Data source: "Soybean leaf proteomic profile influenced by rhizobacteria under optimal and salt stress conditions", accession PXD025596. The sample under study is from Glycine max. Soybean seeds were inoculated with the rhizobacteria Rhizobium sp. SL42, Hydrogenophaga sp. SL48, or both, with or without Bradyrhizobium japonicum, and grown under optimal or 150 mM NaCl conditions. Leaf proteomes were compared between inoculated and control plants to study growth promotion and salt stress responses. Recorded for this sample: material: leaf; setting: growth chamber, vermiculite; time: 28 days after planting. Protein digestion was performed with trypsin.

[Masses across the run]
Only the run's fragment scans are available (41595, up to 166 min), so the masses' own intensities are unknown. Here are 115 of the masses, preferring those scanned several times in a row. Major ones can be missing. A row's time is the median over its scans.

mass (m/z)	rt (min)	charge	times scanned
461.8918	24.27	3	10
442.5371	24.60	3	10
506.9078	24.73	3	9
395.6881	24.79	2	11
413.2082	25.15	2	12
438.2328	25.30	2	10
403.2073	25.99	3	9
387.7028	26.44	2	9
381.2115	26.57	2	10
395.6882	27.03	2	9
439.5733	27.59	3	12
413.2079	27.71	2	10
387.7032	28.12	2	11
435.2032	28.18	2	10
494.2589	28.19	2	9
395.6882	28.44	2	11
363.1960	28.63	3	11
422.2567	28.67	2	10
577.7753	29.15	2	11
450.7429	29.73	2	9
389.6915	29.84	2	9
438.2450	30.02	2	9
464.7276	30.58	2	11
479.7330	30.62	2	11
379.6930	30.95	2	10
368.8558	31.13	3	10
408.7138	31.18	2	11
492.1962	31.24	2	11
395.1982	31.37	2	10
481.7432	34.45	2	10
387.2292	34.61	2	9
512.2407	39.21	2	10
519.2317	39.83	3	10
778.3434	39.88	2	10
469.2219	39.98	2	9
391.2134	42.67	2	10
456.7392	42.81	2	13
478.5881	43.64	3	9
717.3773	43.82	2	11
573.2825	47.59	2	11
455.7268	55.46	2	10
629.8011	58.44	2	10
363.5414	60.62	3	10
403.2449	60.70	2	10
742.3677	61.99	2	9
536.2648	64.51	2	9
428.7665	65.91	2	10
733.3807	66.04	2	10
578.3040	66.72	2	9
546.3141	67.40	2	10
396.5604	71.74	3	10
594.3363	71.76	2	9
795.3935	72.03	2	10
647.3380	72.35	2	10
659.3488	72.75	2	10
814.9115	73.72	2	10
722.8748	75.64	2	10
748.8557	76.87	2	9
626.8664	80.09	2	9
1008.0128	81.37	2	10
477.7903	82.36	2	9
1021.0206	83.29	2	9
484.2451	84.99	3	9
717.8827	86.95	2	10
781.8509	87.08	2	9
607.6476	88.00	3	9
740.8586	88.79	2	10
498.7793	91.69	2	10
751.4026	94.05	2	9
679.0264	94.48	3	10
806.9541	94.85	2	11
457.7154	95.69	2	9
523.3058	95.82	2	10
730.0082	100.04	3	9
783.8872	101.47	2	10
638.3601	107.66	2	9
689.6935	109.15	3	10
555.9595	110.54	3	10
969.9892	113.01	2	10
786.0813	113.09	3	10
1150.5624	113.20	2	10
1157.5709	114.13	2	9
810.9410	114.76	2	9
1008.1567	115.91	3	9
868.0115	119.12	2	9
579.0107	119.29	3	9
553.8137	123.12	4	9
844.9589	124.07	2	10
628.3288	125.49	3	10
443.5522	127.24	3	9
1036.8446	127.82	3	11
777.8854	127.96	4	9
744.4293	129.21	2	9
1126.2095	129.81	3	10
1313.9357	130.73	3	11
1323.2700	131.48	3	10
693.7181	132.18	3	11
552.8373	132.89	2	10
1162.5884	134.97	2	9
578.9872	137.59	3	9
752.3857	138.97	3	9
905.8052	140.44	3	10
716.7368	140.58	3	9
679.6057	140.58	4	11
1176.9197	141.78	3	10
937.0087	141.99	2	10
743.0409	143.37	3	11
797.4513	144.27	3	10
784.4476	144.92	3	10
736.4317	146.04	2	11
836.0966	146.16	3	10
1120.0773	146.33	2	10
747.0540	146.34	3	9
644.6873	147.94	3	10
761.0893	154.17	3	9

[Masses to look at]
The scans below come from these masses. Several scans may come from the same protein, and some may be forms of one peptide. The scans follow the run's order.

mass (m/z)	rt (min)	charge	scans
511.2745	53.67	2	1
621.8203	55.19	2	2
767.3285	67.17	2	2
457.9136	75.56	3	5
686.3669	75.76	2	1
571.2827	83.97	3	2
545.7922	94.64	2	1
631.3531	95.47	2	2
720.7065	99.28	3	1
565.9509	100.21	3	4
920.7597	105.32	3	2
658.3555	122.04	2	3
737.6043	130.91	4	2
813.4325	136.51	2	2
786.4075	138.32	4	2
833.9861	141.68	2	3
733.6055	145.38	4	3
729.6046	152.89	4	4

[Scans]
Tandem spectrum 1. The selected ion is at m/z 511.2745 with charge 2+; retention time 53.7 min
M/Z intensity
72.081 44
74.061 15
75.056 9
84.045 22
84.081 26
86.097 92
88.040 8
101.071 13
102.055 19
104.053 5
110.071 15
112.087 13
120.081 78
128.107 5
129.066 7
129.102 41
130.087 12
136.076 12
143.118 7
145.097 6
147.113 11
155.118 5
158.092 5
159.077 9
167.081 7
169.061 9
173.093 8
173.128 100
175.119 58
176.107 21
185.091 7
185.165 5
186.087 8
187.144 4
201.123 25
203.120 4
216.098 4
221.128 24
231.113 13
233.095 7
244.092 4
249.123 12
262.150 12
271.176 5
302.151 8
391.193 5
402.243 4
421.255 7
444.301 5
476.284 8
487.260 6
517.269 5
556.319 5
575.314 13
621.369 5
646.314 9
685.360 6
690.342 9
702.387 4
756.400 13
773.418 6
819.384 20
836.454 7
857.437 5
Best match: GQSQTVFVR - 0.60; else FTAEELRR - 0.15
Assignments under the best match:
120.081: immonium F
175.119: y1
72.081: immonium V
84.045: immonium Q-NH3
74.061: immonium T
101.071: immonium Q
112.087: immonium R-NH3
169.061: b2-NH3
186.087: b2
836.454: y7
421.255: y3
621.369: y5
158.092: a2
Likely interfering peptide: TVEDAIESR (2+, m/z 510.25): b2 201.123, y2 262.150, y3 391.193, y5 575.314, y6 690.342, y7 819.384

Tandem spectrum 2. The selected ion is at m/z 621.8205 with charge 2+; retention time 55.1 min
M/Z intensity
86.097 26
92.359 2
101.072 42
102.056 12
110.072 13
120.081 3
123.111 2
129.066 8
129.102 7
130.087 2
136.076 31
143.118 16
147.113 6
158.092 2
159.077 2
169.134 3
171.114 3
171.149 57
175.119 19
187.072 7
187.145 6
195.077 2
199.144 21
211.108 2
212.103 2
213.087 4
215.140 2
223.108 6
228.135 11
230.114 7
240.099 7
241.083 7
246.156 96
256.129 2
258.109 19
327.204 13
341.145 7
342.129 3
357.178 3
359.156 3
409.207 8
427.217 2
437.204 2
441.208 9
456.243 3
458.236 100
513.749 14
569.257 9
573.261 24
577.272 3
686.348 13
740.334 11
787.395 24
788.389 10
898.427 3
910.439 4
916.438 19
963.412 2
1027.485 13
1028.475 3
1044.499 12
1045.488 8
Best match: VVQETIDPDAR - 0.99
Assignments:
458.236: y4
246.156: y2
171.149: a2
101.072: immonium Q
86.097: immonium L/I
787.395: y7
573.261: y5
199.144: b2
916.438: y8
175.119: y1
258.109: internal QE
513.749: y9-H2O^2
327.204: b3
686.348: y6
102.056: immonium E
1044.499: y9
228.135: internal VQ
441.208: y4-NH3
187.072: internal DA
240.099: internal QE-H2O
230.114: internal QE-CO
341.145: internal QET-H2O
187.145: internal TI-CO
213.087: internal DP
898.427: y8-H2O
357.178: internal VQE
359.156: internal QET
456.243: b4
159.077: internal DA-CO
215.140: internal TI
427.217: internal TIDP
158.092: y1-NH3

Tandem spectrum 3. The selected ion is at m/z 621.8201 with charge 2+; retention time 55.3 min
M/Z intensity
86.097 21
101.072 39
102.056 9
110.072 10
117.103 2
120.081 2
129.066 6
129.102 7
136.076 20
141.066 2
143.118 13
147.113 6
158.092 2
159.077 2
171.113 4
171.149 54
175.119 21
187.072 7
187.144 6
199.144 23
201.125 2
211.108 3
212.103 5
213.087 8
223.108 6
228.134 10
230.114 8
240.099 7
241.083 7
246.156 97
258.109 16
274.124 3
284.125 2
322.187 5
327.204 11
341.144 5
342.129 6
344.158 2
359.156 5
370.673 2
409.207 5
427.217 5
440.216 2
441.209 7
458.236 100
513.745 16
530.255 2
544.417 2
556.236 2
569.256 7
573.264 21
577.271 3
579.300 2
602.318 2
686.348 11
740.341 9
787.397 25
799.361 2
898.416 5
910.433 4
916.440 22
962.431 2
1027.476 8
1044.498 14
The same precursor as scan 2 and at about the same time. The peaks in common include scan 2's y1, y2, y4, y5, y6, y7, y8 and y9.
Best match: VVQETIDPDAR - 0.99
Assignments:
458.236: y4
246.156: y2
171.149: a2
101.072: immonium Q
787.397: y7
199.144: b2
916.440: y8
175.119: y1
573.264: y5
86.097: immonium L/I
258.109: internal QE
513.745: y9-H2O^2
1044.498: y9
327.204: b3
686.348: y6
228.134: internal VQ
102.056: immonium E
1027.476: y9-NH3
213.087: internal DP
230.114: internal QE-CO
187.072: internal DA
240.099: internal QE-H2O
441.209: y4-NH3
359.156: internal QET
427.217: internal TIDP
341.144: internal QET-H2O
159.077: internal DA-CO
158.092: y1-NH3
344.158: y3-NH3
556.236: y5-NH3
284.125: internal PDA

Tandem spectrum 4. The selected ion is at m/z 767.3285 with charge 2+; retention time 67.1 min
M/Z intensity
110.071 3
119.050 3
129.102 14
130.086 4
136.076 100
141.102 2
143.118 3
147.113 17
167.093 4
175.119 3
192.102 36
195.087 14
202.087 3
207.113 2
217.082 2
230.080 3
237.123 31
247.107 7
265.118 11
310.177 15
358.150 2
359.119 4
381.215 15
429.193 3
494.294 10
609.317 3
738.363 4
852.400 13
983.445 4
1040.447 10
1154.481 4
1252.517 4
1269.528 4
Best match: YTDNGMNEDLAYK - 0.99
Assignments:
136.076: immonium Y
237.123: a2
147.113: y1
310.177: y2
381.215: y3
129.102: y1-H2O
852.400: y7
265.118: b2
494.294: y4
1040.447: y9
247.107: b2-H2O
1252.517: y11-NH3
1269.528: y11
130.086: y1-NH3
983.445: y8
359.119: internal NED
738.363: y6
609.317: y5
429.193: internal EDLA
217.082: internal TD

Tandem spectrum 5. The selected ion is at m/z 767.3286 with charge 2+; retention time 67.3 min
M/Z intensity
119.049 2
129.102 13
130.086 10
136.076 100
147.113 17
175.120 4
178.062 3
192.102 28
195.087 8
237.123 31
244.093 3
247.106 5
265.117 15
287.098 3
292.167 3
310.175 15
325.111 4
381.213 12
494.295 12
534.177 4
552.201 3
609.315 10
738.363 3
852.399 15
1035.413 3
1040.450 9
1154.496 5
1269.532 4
Same precursor as scan 4 and at about the same time. Recurring here: that scan's y1, y2, y3, y4, y5, y6, y7 and y11.
Best match: YTDNGMNEDLAYK - 0.99
Assignments:
136.076: immonium Y
237.123: a2
147.113: y1
310.175: y2
852.399: y7
265.117: b2
129.102: y1-H2O
381.213: y3
494.295: y4
609.315: y5
130.086: y1-NH3
247.106: b2-H2O
1154.496: y10
1269.532: y11
534.177: b5-NH3
287.098: internal DNG
738.363: y6
244.093: internal NE

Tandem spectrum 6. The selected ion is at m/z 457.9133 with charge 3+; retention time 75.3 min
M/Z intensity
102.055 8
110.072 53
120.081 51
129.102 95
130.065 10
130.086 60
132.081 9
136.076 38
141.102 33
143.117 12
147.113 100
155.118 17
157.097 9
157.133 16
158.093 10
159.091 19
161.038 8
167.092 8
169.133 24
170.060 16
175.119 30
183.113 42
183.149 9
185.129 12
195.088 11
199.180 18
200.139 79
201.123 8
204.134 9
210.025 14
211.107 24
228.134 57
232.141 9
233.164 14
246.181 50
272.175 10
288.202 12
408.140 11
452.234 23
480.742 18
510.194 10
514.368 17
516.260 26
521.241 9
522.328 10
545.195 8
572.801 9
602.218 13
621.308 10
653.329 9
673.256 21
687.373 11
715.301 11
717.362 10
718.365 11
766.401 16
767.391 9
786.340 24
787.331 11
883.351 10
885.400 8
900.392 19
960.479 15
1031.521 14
Best match: INLAGHDEYIVK - 0.99
Assignments:
147.113: y1
129.102: y1-H2O
200.139: a2
130.086: y1-NH3
228.134: b2
110.072: immonium H
246.181: y2
136.076: immonium Y
516.260: y9^2
211.107: b2-NH3
452.234: y7^2
480.742: y8^2
157.133: internal LA-CO
766.401: y6
960.479: y8
1031.521: y9
185.129: internal LA
408.140: internal DEY
195.088: internal GH
621.308: y11-NH3^2
522.328: y4
572.801: y10^2
167.092: internal GH-CO
545.195: internal HDEY
102.055: immonium E

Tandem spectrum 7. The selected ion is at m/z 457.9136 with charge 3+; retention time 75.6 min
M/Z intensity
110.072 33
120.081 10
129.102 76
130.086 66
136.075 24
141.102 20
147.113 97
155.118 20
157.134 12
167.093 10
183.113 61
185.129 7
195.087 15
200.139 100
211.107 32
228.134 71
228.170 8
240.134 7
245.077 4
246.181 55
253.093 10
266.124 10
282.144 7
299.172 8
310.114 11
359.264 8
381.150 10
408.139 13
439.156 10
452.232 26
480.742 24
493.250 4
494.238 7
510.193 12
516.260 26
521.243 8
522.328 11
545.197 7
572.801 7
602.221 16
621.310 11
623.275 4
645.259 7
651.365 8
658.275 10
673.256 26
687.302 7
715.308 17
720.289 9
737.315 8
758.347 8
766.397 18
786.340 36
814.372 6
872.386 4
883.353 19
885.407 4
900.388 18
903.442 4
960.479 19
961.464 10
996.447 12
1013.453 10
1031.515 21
Same precursor as scan 6 and at about the same time. The peaks in common include scan 6's y4, y6, y7^2, y8, y8^2, y9, y9^2 and y10^2.
Best match: INLAGHDEYIVK - 0.99
Assignments:
200.139: a2
147.113: y1
129.102: y1-H2O
228.134: b2
130.086: y1-NH3
246.181: y2
110.072: immonium H
211.107: b2-NH3
452.232: y7^2
516.260: y9^2
136.075: immonium Y
480.742: y8^2
1031.515: y9
960.479: y8
766.397: y6
195.087: internal GH
408.139: internal DEY
996.447: b9-NH3
157.134: internal LA-CO
522.328: y4
310.114: internal GHD
621.310: y11-NH3^2
381.150: internal AGHD
253.093: internal HD
439.156: internal GHDE
266.124: internal AGH
167.093: internal GH-CO
359.264: y3
299.172: internal NLA
228.170: y2-H2O
651.365: y5
185.129: internal LA
572.801: y10^2
545.197: internal HDEY
245.077: internal DE

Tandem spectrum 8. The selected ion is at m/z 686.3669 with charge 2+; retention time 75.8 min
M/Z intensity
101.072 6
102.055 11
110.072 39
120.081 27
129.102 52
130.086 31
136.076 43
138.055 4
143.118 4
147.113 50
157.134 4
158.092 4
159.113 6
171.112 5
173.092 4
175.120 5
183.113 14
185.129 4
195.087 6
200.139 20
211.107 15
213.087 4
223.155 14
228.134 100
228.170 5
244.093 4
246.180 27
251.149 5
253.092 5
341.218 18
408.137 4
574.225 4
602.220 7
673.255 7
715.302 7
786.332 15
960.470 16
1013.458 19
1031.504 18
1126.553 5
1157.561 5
Same neutral mass as scan 7, in a different charge state and at about the same time. Recurring here: that scan's b2, y1, y2, y8 and y9.
Best match: INLAGHDEYIVK - 0.99
Assignments:
228.134: b2
129.102: y1-H2O
147.113: y1
136.076: immonium Y
110.072: immonium H
130.086: y1-NH3
246.180: y2
200.139: a2
1013.458: b9
341.218: b3
1031.504: y9
960.470: y8
211.107: b2-NH3
102.055: immonium E
195.087: internal GH
228.170: y2-H2O
1126.553: b10
253.092: internal HD
408.137: internal DEY
185.129: internal LA
157.134: internal LA-CO

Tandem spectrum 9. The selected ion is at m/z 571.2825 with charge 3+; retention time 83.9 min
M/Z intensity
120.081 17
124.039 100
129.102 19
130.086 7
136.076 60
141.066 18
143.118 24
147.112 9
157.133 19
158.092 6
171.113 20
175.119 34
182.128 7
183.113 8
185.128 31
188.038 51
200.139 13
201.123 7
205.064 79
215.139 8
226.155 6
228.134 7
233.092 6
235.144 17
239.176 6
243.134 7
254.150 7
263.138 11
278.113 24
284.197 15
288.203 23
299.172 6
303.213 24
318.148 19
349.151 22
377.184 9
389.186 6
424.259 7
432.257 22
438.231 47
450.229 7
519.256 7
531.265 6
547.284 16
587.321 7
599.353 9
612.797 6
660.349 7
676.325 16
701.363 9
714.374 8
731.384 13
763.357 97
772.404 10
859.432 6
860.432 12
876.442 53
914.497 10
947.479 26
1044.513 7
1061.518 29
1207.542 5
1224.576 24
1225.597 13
Best match: GM(+15.99)LAVYNALSEDEKR - 0.99
Assignments:
763.357: y6
205.064: b2
136.076: immonium Y
876.442: y7
175.119: y1
185.128: internal LA
1061.518: y9
947.479: y8
303.213: y2
278.113: internal YN
143.118: internal AV-CO
1224.576: y10
432.257: y3
349.151: internal YNA
171.113: internal AV
157.133: internal LA-CO
318.148: b3
141.066: b2-CH4SO
235.144: internal VY-CO
676.325: y5
547.284: y4
284.197: internal LAV
263.138: internal VY
772.404: b8-CH4SO
377.184: internal VYN
701.363: b7-CH4SO
183.113: internal LS-H2O
254.150: b3-CH4SO
424.259: b5-CH4SO
587.321: b6-CH4SO
201.123: internal LS
299.172: internal NAL
158.092: y1-NH3
389.186: b4
612.797: y10^2
531.265: y9^2

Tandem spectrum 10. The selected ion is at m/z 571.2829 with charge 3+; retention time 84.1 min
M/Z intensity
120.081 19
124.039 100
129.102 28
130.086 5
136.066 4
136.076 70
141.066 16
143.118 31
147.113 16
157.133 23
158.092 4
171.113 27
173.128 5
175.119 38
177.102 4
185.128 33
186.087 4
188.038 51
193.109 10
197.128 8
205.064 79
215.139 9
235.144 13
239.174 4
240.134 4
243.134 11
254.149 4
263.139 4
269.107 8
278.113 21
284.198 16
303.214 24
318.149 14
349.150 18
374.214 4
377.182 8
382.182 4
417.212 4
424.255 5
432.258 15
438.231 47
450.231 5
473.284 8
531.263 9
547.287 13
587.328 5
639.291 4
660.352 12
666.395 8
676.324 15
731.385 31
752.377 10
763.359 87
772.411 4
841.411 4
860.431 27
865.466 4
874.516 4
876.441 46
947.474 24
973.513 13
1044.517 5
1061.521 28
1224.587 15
The same precursor as scan 9 and at about the same time. Recurring here: that scan's y4, y5, y6, y7, y8, y9, y9^2 and y10.
Best match: GM(+15.99)LAVYNALSEDEKR - 0.99
Assignments:
763.359: y6
205.064: b2
136.076: immonium Y
876.441: y7
175.119: y1
185.128: internal LA
143.118: internal AV-CO
1061.521: y9
171.113: internal AV
947.474: y8
303.214: y2
157.133: internal LA-CO
278.113: internal YN
349.150: internal YNA
284.198: internal LAV
141.066: b2-CH4SO
432.258: y3
1224.587: y10
676.324: y5
318.149: b3
547.287: y4
235.144: internal VY-CO
531.263: y9^2
377.182: internal VYN
424.255: b5-CH4SO
254.149: b3-CH4SO
158.092: y1-NH3
186.087: internal NA
263.139: internal VY
382.182: y6^2

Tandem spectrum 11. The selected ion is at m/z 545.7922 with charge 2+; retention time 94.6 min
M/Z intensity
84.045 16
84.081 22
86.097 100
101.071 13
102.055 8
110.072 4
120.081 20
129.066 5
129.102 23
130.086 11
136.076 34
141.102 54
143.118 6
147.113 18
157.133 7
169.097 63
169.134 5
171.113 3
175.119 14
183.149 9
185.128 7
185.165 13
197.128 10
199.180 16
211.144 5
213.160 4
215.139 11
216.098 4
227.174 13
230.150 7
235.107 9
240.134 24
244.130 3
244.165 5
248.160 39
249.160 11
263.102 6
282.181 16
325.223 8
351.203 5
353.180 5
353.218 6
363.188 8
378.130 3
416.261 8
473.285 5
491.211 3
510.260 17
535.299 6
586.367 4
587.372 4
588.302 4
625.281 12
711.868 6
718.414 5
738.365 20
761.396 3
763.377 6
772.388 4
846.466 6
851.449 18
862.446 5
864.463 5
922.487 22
Best match: APALLDFDTK - 0.99
Assignments:
86.097: immonium L/I
169.097: b2
141.102: a2
248.160: y2
240.134: b3
129.102: y1-H2O
84.081: immonium K-NH3
922.487: y8
738.365: y6
120.081: immonium F
851.449: y7
147.113: y1
510.260: y4
199.180: internal LL-CO
282.181: internal PAL
227.174: internal LL
625.281: y5
130.086: y1-NH3
235.107: internal DF-CO
363.188: y3
325.223: a4
230.150: y2-H2O
157.133: internal AL-CO
185.128: internal AL
353.218: b4
263.102: internal DF
491.211: internal LDFD
378.130: internal DFD

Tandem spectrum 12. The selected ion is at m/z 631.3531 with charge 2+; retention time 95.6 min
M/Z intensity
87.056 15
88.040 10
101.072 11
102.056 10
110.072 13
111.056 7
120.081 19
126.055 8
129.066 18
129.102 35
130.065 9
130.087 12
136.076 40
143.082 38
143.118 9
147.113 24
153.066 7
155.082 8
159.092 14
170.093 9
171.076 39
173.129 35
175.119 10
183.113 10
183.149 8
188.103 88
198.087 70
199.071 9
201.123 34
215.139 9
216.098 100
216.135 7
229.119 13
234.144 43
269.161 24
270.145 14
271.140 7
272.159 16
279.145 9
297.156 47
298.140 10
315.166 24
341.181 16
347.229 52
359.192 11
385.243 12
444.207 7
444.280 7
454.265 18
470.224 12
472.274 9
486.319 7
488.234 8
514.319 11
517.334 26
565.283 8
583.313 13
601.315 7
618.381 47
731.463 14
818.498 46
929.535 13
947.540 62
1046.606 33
Best match: NTVESITGIISK - 0.99
Assignments:
216.098: b2
188.103: a2
198.087: b2-H2O
947.540: y9
347.229: y3
297.156: b3-H2O
618.381: y6
818.498: y8
234.144: y2
173.129: internal TV-CO
129.102: y1-H2O
201.123: internal TV
1046.606: y10
517.334: y5
147.113: y1
315.166: b3
272.159: internal ITG
87.056: a1
731.463: y7
929.535: y9-H2O
229.119: internal VE
130.087: y1-NH3
385.243: internal ITGI
359.192: internal SITG
183.113: internal TV-H2O
298.140: b3-NH3
102.056: immonium E
199.071: b2-NH3
215.139: internal IT
444.207: b4
216.135: y2-H2O

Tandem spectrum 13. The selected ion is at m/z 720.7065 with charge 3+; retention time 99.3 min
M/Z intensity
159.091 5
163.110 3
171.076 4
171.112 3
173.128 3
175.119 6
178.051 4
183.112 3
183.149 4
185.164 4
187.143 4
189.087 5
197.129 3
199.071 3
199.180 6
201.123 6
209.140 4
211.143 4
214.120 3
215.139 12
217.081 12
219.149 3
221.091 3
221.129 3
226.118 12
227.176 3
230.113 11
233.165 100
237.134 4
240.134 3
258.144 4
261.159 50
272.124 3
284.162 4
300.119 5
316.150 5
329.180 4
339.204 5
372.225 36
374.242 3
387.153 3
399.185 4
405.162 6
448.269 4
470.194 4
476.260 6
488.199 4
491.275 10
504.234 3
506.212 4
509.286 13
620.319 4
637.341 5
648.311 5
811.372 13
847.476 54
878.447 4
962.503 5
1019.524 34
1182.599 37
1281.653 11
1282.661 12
Best match: FLLTSTSEVYGDPLQHPQK - 0.99
Assignments:
233.165: a2
847.476: y7
261.159: b2
1182.599: y10
372.225: y3
1019.524: y9
509.286: y4
215.139: internal LT
226.118: internal PQ
1282.661: y11+i
217.081: internal SE
1281.653: y11
491.275: y4-H2O
405.162: internal STSE
476.260: internal PLQH
199.180: internal LL-CO
962.503: y8
637.341: y5
316.150: internal SEV
339.204: internal PLQ
189.087: internal TS
258.144: y2-NH3
620.319: y5-NH3
187.143: internal LT-CO
211.143: internal PL
183.149: internal PL-CO
171.076: internal TS-H2O
221.091: internal YG
374.242: b3
227.176: internal LL
199.071: internal SE-H2O
197.129: internal LT-H2O

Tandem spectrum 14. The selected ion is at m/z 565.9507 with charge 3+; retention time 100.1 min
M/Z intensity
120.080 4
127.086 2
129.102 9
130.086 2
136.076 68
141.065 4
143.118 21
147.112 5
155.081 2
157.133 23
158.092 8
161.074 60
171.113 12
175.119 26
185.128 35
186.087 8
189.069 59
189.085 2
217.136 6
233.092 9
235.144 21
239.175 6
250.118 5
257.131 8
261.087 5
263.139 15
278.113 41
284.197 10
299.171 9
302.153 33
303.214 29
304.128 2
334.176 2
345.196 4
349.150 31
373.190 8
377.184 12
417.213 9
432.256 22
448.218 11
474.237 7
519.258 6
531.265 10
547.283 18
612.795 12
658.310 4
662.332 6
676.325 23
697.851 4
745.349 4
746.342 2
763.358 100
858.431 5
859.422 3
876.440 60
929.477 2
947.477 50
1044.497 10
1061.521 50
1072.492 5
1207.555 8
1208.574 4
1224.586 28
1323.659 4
Compared with scan 9, the neutral mass is about 16.00 Da lighter. Shared peaks include scan 9's y5, y6, y7, y8, y9, y9^2, y10 and y10^2. Moved by the same mass: scan 9's b2 to 189.069, b3 to 302.153, b4 to 373.190.
Best match: GMLAVYNALSEDEKR - 0.99
Assignments:
763.358: y6
136.076: immonium Y
876.440: y7
161.074: a2
189.069: b2
947.477: y8
1061.521: y9
278.113: internal YN
185.128: internal LA
302.153: b3
349.150: internal YNA
303.214: y2
1224.586: y10
175.119: y1
157.133: internal LA-CO
676.325: y5
432.256: y3
235.144: internal VY-CO
143.118: internal AV-CO
547.283: y4
263.139: internal VY
612.795: y10^2
377.184: internal VYN
171.113: internal AV
448.218: internal AVYN
531.265: y9^2
1044.497: y9-NH3
284.197: internal LAV
299.171: internal NAL
373.190: b4
1207.555: y10-NH3
186.087: internal NA
158.092: y1-NH3
662.332: y11^2
250.118: internal YN-CO
858.431: y7-H2O
697.851: y12^2
745.349: y6-H2O
658.310: y5-H2O
1323.659: y11
345.196: a4
859.422: y7-NH3
334.176: internal AVY
929.477: y8-H2O

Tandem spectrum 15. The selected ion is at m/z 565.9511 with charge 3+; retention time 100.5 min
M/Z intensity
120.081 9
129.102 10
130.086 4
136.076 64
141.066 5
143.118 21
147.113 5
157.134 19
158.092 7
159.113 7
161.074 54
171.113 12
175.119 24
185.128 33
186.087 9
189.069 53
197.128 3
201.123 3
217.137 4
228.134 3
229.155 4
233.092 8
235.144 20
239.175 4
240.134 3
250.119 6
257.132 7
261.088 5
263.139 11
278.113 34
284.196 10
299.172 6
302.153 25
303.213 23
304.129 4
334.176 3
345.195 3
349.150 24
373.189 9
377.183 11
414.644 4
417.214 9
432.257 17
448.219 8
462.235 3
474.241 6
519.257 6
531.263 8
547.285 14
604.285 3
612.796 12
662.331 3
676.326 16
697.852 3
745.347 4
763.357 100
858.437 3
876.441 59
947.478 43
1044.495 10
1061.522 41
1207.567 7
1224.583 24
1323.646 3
Same precursor as scan 14 and at about the same time. The peaks in common include that scan's y8, y9, y9^2, y10, y10^2, y11, y11^2 and y12^2.
Best match: GMLAVYNALSEDEKR - 0.99
Assignments:
763.357: y6
136.076: immonium Y
876.441: y7
161.074: a2
189.069: b2
947.478: y8
1061.522: y9
278.113: internal YN
185.128: internal LA
302.153: b3
349.150: internal YNA
175.119: y1
1224.583: y10
303.213: y2
143.118: internal AV-CO
235.144: internal VY-CO
157.134: internal LA-CO
432.257: y3
676.326: y5
547.285: y4
612.796: y10^2
171.113: internal AV
263.139: internal VY
377.183: internal VYN
284.196: internal LAV
1044.495: y9-NH3
186.087: internal NA
373.189: b4
448.219: internal AVYN
531.263: y9^2
1207.567: y10-NH3
158.092: y1-NH3
299.172: internal NAL
250.119: internal YN-CO
474.241: y8^2
745.347: y6-H2O
697.852: y12^2
662.331: y11^2
334.176: internal AVY
345.195: a4
201.123: internal LS
462.235: internal YNAL
604.285: y10-NH3^2
858.437: y7-H2O
1323.646: y11

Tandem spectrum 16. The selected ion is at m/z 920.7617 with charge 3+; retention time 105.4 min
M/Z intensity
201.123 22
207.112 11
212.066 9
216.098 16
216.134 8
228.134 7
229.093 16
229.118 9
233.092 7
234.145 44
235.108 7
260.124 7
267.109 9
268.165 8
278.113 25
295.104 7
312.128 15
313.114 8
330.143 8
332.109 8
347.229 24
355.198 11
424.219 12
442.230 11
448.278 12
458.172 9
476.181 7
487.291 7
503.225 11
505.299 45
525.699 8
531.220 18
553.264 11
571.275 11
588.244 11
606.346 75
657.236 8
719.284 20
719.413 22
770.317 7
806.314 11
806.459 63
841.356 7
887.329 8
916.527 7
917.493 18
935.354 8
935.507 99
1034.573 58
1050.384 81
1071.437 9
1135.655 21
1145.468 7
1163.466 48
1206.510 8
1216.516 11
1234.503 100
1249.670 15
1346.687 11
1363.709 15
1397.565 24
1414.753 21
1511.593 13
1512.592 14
Best match: YTEHGMSEDLAYNNTVESITGTISK - 0.99
Assignments:
1234.503: b11
935.507: y9
1050.384: b9
606.346: y6
806.459: y8
1034.573: y10
1163.466: b10
505.299: y5
234.145: y2
278.113: internal YN
347.229: y3
1397.565: b12
201.123: internal TV
719.284: b6
917.493: y9-H2O
531.220: b4
229.093: internal NN
216.098: internal NT
1363.709: y13
312.128: internal NNT-H2O
1249.670: y12
1512.592: b13+i
1511.593: b13
448.278: y4
503.225: a4
1346.687: y13-NH3
588.244: b5
207.112: internal AY-CO
806.314: b7
229.118: internal DL
267.109: internal EH
935.354: b8
1206.510: a11
332.109: internal SED
330.143: internal NNT
216.134: y2-H2O
525.699: b9^2
235.108: internal AY
1145.468: b10-H2O
487.291: y5-H2O
260.124: internal TGT

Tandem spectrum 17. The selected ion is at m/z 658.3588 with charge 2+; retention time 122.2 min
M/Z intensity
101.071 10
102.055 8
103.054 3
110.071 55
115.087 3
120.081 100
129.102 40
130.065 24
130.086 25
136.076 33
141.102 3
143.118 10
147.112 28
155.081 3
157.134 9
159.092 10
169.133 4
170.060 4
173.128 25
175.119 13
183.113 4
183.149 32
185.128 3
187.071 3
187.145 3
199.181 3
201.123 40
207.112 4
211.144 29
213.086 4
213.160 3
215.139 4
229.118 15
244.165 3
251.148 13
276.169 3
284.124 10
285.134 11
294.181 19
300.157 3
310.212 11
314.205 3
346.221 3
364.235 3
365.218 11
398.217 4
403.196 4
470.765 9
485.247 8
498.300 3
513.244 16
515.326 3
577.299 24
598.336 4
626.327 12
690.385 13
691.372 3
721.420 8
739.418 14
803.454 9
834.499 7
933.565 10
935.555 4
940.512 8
Best match: DLFHLLPDAFK - 0.99
Assignments:
120.081: immonium F
110.071: immonium H
201.123: a2
129.102: y1-H2O
183.149: internal LP-CO
211.144: internal LP
147.112: y1
130.086: y1-NH3
577.299: y5
294.181: y2
513.244: b4
229.118: b2
739.418: b6
690.385: y6
251.148: internal HL
626.327: b5
365.218: y3
285.134: internal FH
284.124: internal PDA
803.454: y7
470.765: y8^2
485.247: a4
940.512: y8
598.336: a5
398.217: internal LFH
213.086: internal PD
187.071: internal DA
276.169: y2-H2O
364.235: internal HLL

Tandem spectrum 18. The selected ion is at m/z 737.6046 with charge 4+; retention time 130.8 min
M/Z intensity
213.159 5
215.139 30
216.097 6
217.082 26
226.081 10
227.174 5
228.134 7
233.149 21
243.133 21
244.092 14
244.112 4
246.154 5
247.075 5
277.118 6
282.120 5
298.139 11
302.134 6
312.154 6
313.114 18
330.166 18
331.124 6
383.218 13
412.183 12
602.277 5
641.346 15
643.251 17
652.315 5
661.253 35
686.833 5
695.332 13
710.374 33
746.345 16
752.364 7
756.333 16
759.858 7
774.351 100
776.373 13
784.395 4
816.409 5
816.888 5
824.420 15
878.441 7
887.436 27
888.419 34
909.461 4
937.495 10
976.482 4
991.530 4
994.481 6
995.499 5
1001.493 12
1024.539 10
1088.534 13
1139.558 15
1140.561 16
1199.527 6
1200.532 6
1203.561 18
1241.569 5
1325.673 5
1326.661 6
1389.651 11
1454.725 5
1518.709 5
Best match: GHSYSEIINESVIESVDSLNPFM(+15.99)HAR - 0.99
Assignments:
774.351: b7
661.253: b6
888.419: y7
710.374: y6-CH4SO
215.139: internal EI-CO
887.436: b8
217.082: internal SE
243.133: internal EI
313.114: internal NES-H2O
1203.561: y10
330.166: internal SEI
643.251: b6-H2O
756.333: b7-H2O
746.345: a7
1140.561: y10-CH4SO+i
824.420: y7-CH4SO
1139.558: y10-CH4SO
244.092: internal NE
1088.534: y9
383.218: y3
695.332: y12^2
1001.493: y8
1389.651: y12
226.081: internal NE-H2O
1024.539: y9-CH4SO
759.858: y13^2
228.134: internal IN
312.154: internal SEI-H2O
1200.532: b11-NH3
216.097: internal NE-CO
302.134: internal SVD
331.124: internal NES
1199.527: b11-H2O
1518.709: y13
246.154: y2
282.120: b3
816.409: y14^2
602.277: y10^2
686.833: y12-NH3^2
213.159: internal VI
909.461: y16^2
784.395: y14-CH4SO^2

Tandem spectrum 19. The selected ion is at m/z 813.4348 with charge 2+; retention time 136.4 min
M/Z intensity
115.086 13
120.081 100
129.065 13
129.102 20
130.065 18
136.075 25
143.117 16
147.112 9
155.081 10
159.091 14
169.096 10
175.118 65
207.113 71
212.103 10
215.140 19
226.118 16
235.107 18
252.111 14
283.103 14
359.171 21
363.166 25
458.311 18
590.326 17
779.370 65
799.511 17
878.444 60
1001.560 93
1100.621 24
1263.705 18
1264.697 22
Best match: SFQYVSDLVEGLIR - 0.90
Assignments:
120.081: immonium F
1001.560: y9
207.113: a2
175.118: y1
136.075: immonium Y
363.166: b3
1100.621: y10
1263.705: y11
458.311: y4
235.107: b2
799.511: y7

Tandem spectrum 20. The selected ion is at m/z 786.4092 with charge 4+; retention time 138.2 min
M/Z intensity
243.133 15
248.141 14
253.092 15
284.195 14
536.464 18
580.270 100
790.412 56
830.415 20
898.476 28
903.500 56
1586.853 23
Best match: HDVVEPLLLEVDQIYHLAC(+57.02)PASPVHYK - 0.55; else HDVVEPILLEVDQIYHLAC(+57.02)PASPVHYK - 0.05
Assignments under the best match:
580.270: b5
790.412: b7
903.500: b8
898.476: y8
253.092: b2
243.133: internal LE

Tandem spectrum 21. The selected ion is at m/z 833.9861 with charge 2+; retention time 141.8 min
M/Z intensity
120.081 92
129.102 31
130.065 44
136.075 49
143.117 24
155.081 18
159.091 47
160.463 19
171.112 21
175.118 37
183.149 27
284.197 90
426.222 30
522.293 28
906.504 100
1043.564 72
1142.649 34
Best match: GILLGAVHGVVESLFR - 0.90
Assignments:
906.504: y8
120.081: immonium F
284.197: b3
1043.564: y9
175.118: y1
1142.649: y10
522.293: y4
143.117: a2
171.112: b2

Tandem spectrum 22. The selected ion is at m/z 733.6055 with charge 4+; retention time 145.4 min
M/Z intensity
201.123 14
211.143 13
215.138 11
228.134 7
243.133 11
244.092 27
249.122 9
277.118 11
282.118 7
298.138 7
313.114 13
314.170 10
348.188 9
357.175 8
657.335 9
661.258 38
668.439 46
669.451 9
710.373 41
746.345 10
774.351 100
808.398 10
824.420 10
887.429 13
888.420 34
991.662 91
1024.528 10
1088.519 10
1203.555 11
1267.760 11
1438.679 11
Best match: GHSYSEIINESVIEAVDSLNPFM(+15.99)HAR - 0.90
Assignments:
774.351: b7
710.373: y6-CH4SO
661.258: b6
888.420: y7
887.429: b8
1203.555: y10
1024.528: y9-CH4SO
314.170: internal IEA
824.420: y7-CH4SO
808.398: y14^2
1088.519: y9
746.345: a7
357.175: internal INE
282.118: b3

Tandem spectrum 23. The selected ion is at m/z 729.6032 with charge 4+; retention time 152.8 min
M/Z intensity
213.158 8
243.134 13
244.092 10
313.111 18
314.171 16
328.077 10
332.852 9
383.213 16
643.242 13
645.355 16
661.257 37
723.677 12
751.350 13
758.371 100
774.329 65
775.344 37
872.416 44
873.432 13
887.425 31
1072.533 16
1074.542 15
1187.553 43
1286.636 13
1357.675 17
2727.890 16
Relative to scan 22, the neutral mass is about 16.01 Da lighter. Recurring here: that scan's b6 and b8. Shifted by that mass: scan 22's y7 to 872.416, y9 to 1072.533, y10 to 1187.553.
Best match: GHSYSEIINESVIEAVDSLNPFMHAR - 0.90
Assignments:
758.371: y6
774.329: b7
872.416: y7
1187.553: y10
661.257: b6
887.425: b8
1357.675: y12
383.213: y3
1072.533: y9
314.171: internal IEA
643.242: b6-H2O
1286.636: y11
243.134: internal EI
244.092: internal NE
213.158: internal VI

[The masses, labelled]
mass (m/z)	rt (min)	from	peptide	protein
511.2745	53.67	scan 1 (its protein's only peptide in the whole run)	GQSQTVFVR (uncertain)	RRM domain-containing protein (I1LPJ9), if the peptide is right (rests on one peptide)
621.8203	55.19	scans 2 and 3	VVQETIDPDAR	UDP-glucuronate decarboxylase (I1L7V1)
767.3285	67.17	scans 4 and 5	YTDNGMNEDLAYK	Ketol-acid reductoisomerase (I1LUL9)
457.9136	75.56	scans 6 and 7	INLAGHDEYIVK	Ketol-acid reductoisomerase (I1LUL9)
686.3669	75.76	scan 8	INLAGHDEYIVK	Ketol-acid reductoisomerase (I1LUL9)
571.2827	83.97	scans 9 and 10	GM(+15.99)LAVYNALSEDEKR	Ketol-acid reductoisomerase (I1LUL9)
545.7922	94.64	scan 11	APALLDFDTK	Ketol-acid reductoisomerase (I1LUL9)
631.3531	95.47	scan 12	NTVESITGIISK	Ketol-acid reductoisomerase (I1LUL9)
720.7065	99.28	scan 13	FLLTSTSEVYGDPLQHPQK	UDP-glucuronate decarboxylase (I1L7V1)
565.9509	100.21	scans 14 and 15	GMLAVYNALSEDEKR	Ketol-acid reductoisomerase (I1LUL9)
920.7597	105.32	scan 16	YTEHGMSEDLAYNNTVESITGTISK	a variant or close relative of Ketol-acid reductoisomerase (I1LUL9)
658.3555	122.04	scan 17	DLFHLLPDAFK	Ketol-acid reductoisomerase (I1LUL9)
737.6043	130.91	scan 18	GHSYSEIINESVIESVDSLNPFM(+15.99)HAR	a variant or close relative of Ketol-acid reductoisomerase (I1LUL9)
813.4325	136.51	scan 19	SFQYVSDLVEGLIR	UDP-glucuronate decarboxylase (I1L7V1)
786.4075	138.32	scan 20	HDVVEPLLLEVDQIYHLAC(+57.02)PASPVHYK (uncertain)	UDP-glucuronate decarboxylase (I1L7V1), if the peptide is right
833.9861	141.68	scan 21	GILLGAVHGVVESLFR	Ketol-acid reductoisomerase (I1LUL9)
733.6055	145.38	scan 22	GHSYSEIINESVIEAVDSLNPFM(+15.99)HAR	Ketol-acid reductoisomerase (I1LUL9)
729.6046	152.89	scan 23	GHSYSEIINESVIEAVDSLNPFMHAR	Ketol-acid reductoisomerase (I1LUL9)

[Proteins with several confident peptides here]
- Scans 2, 3, 13 and 19: 3 peptides of UDP-glucuronate decarboxylase (LOC100783463, I1L7V1). These scans cover residues 218-236, 319-332 and 358-368 of its 427 residues. Scan 20 may belong here too.
- Scans 4, 5, 6, 7, 8, 9, 10, 11, 12, 14, 15, 16, 17, 18, 21, 22 and 23: 10 peptides of Ketol-acid reductoisomerase (LOC100799921, I1LUL9) or of its close relatives.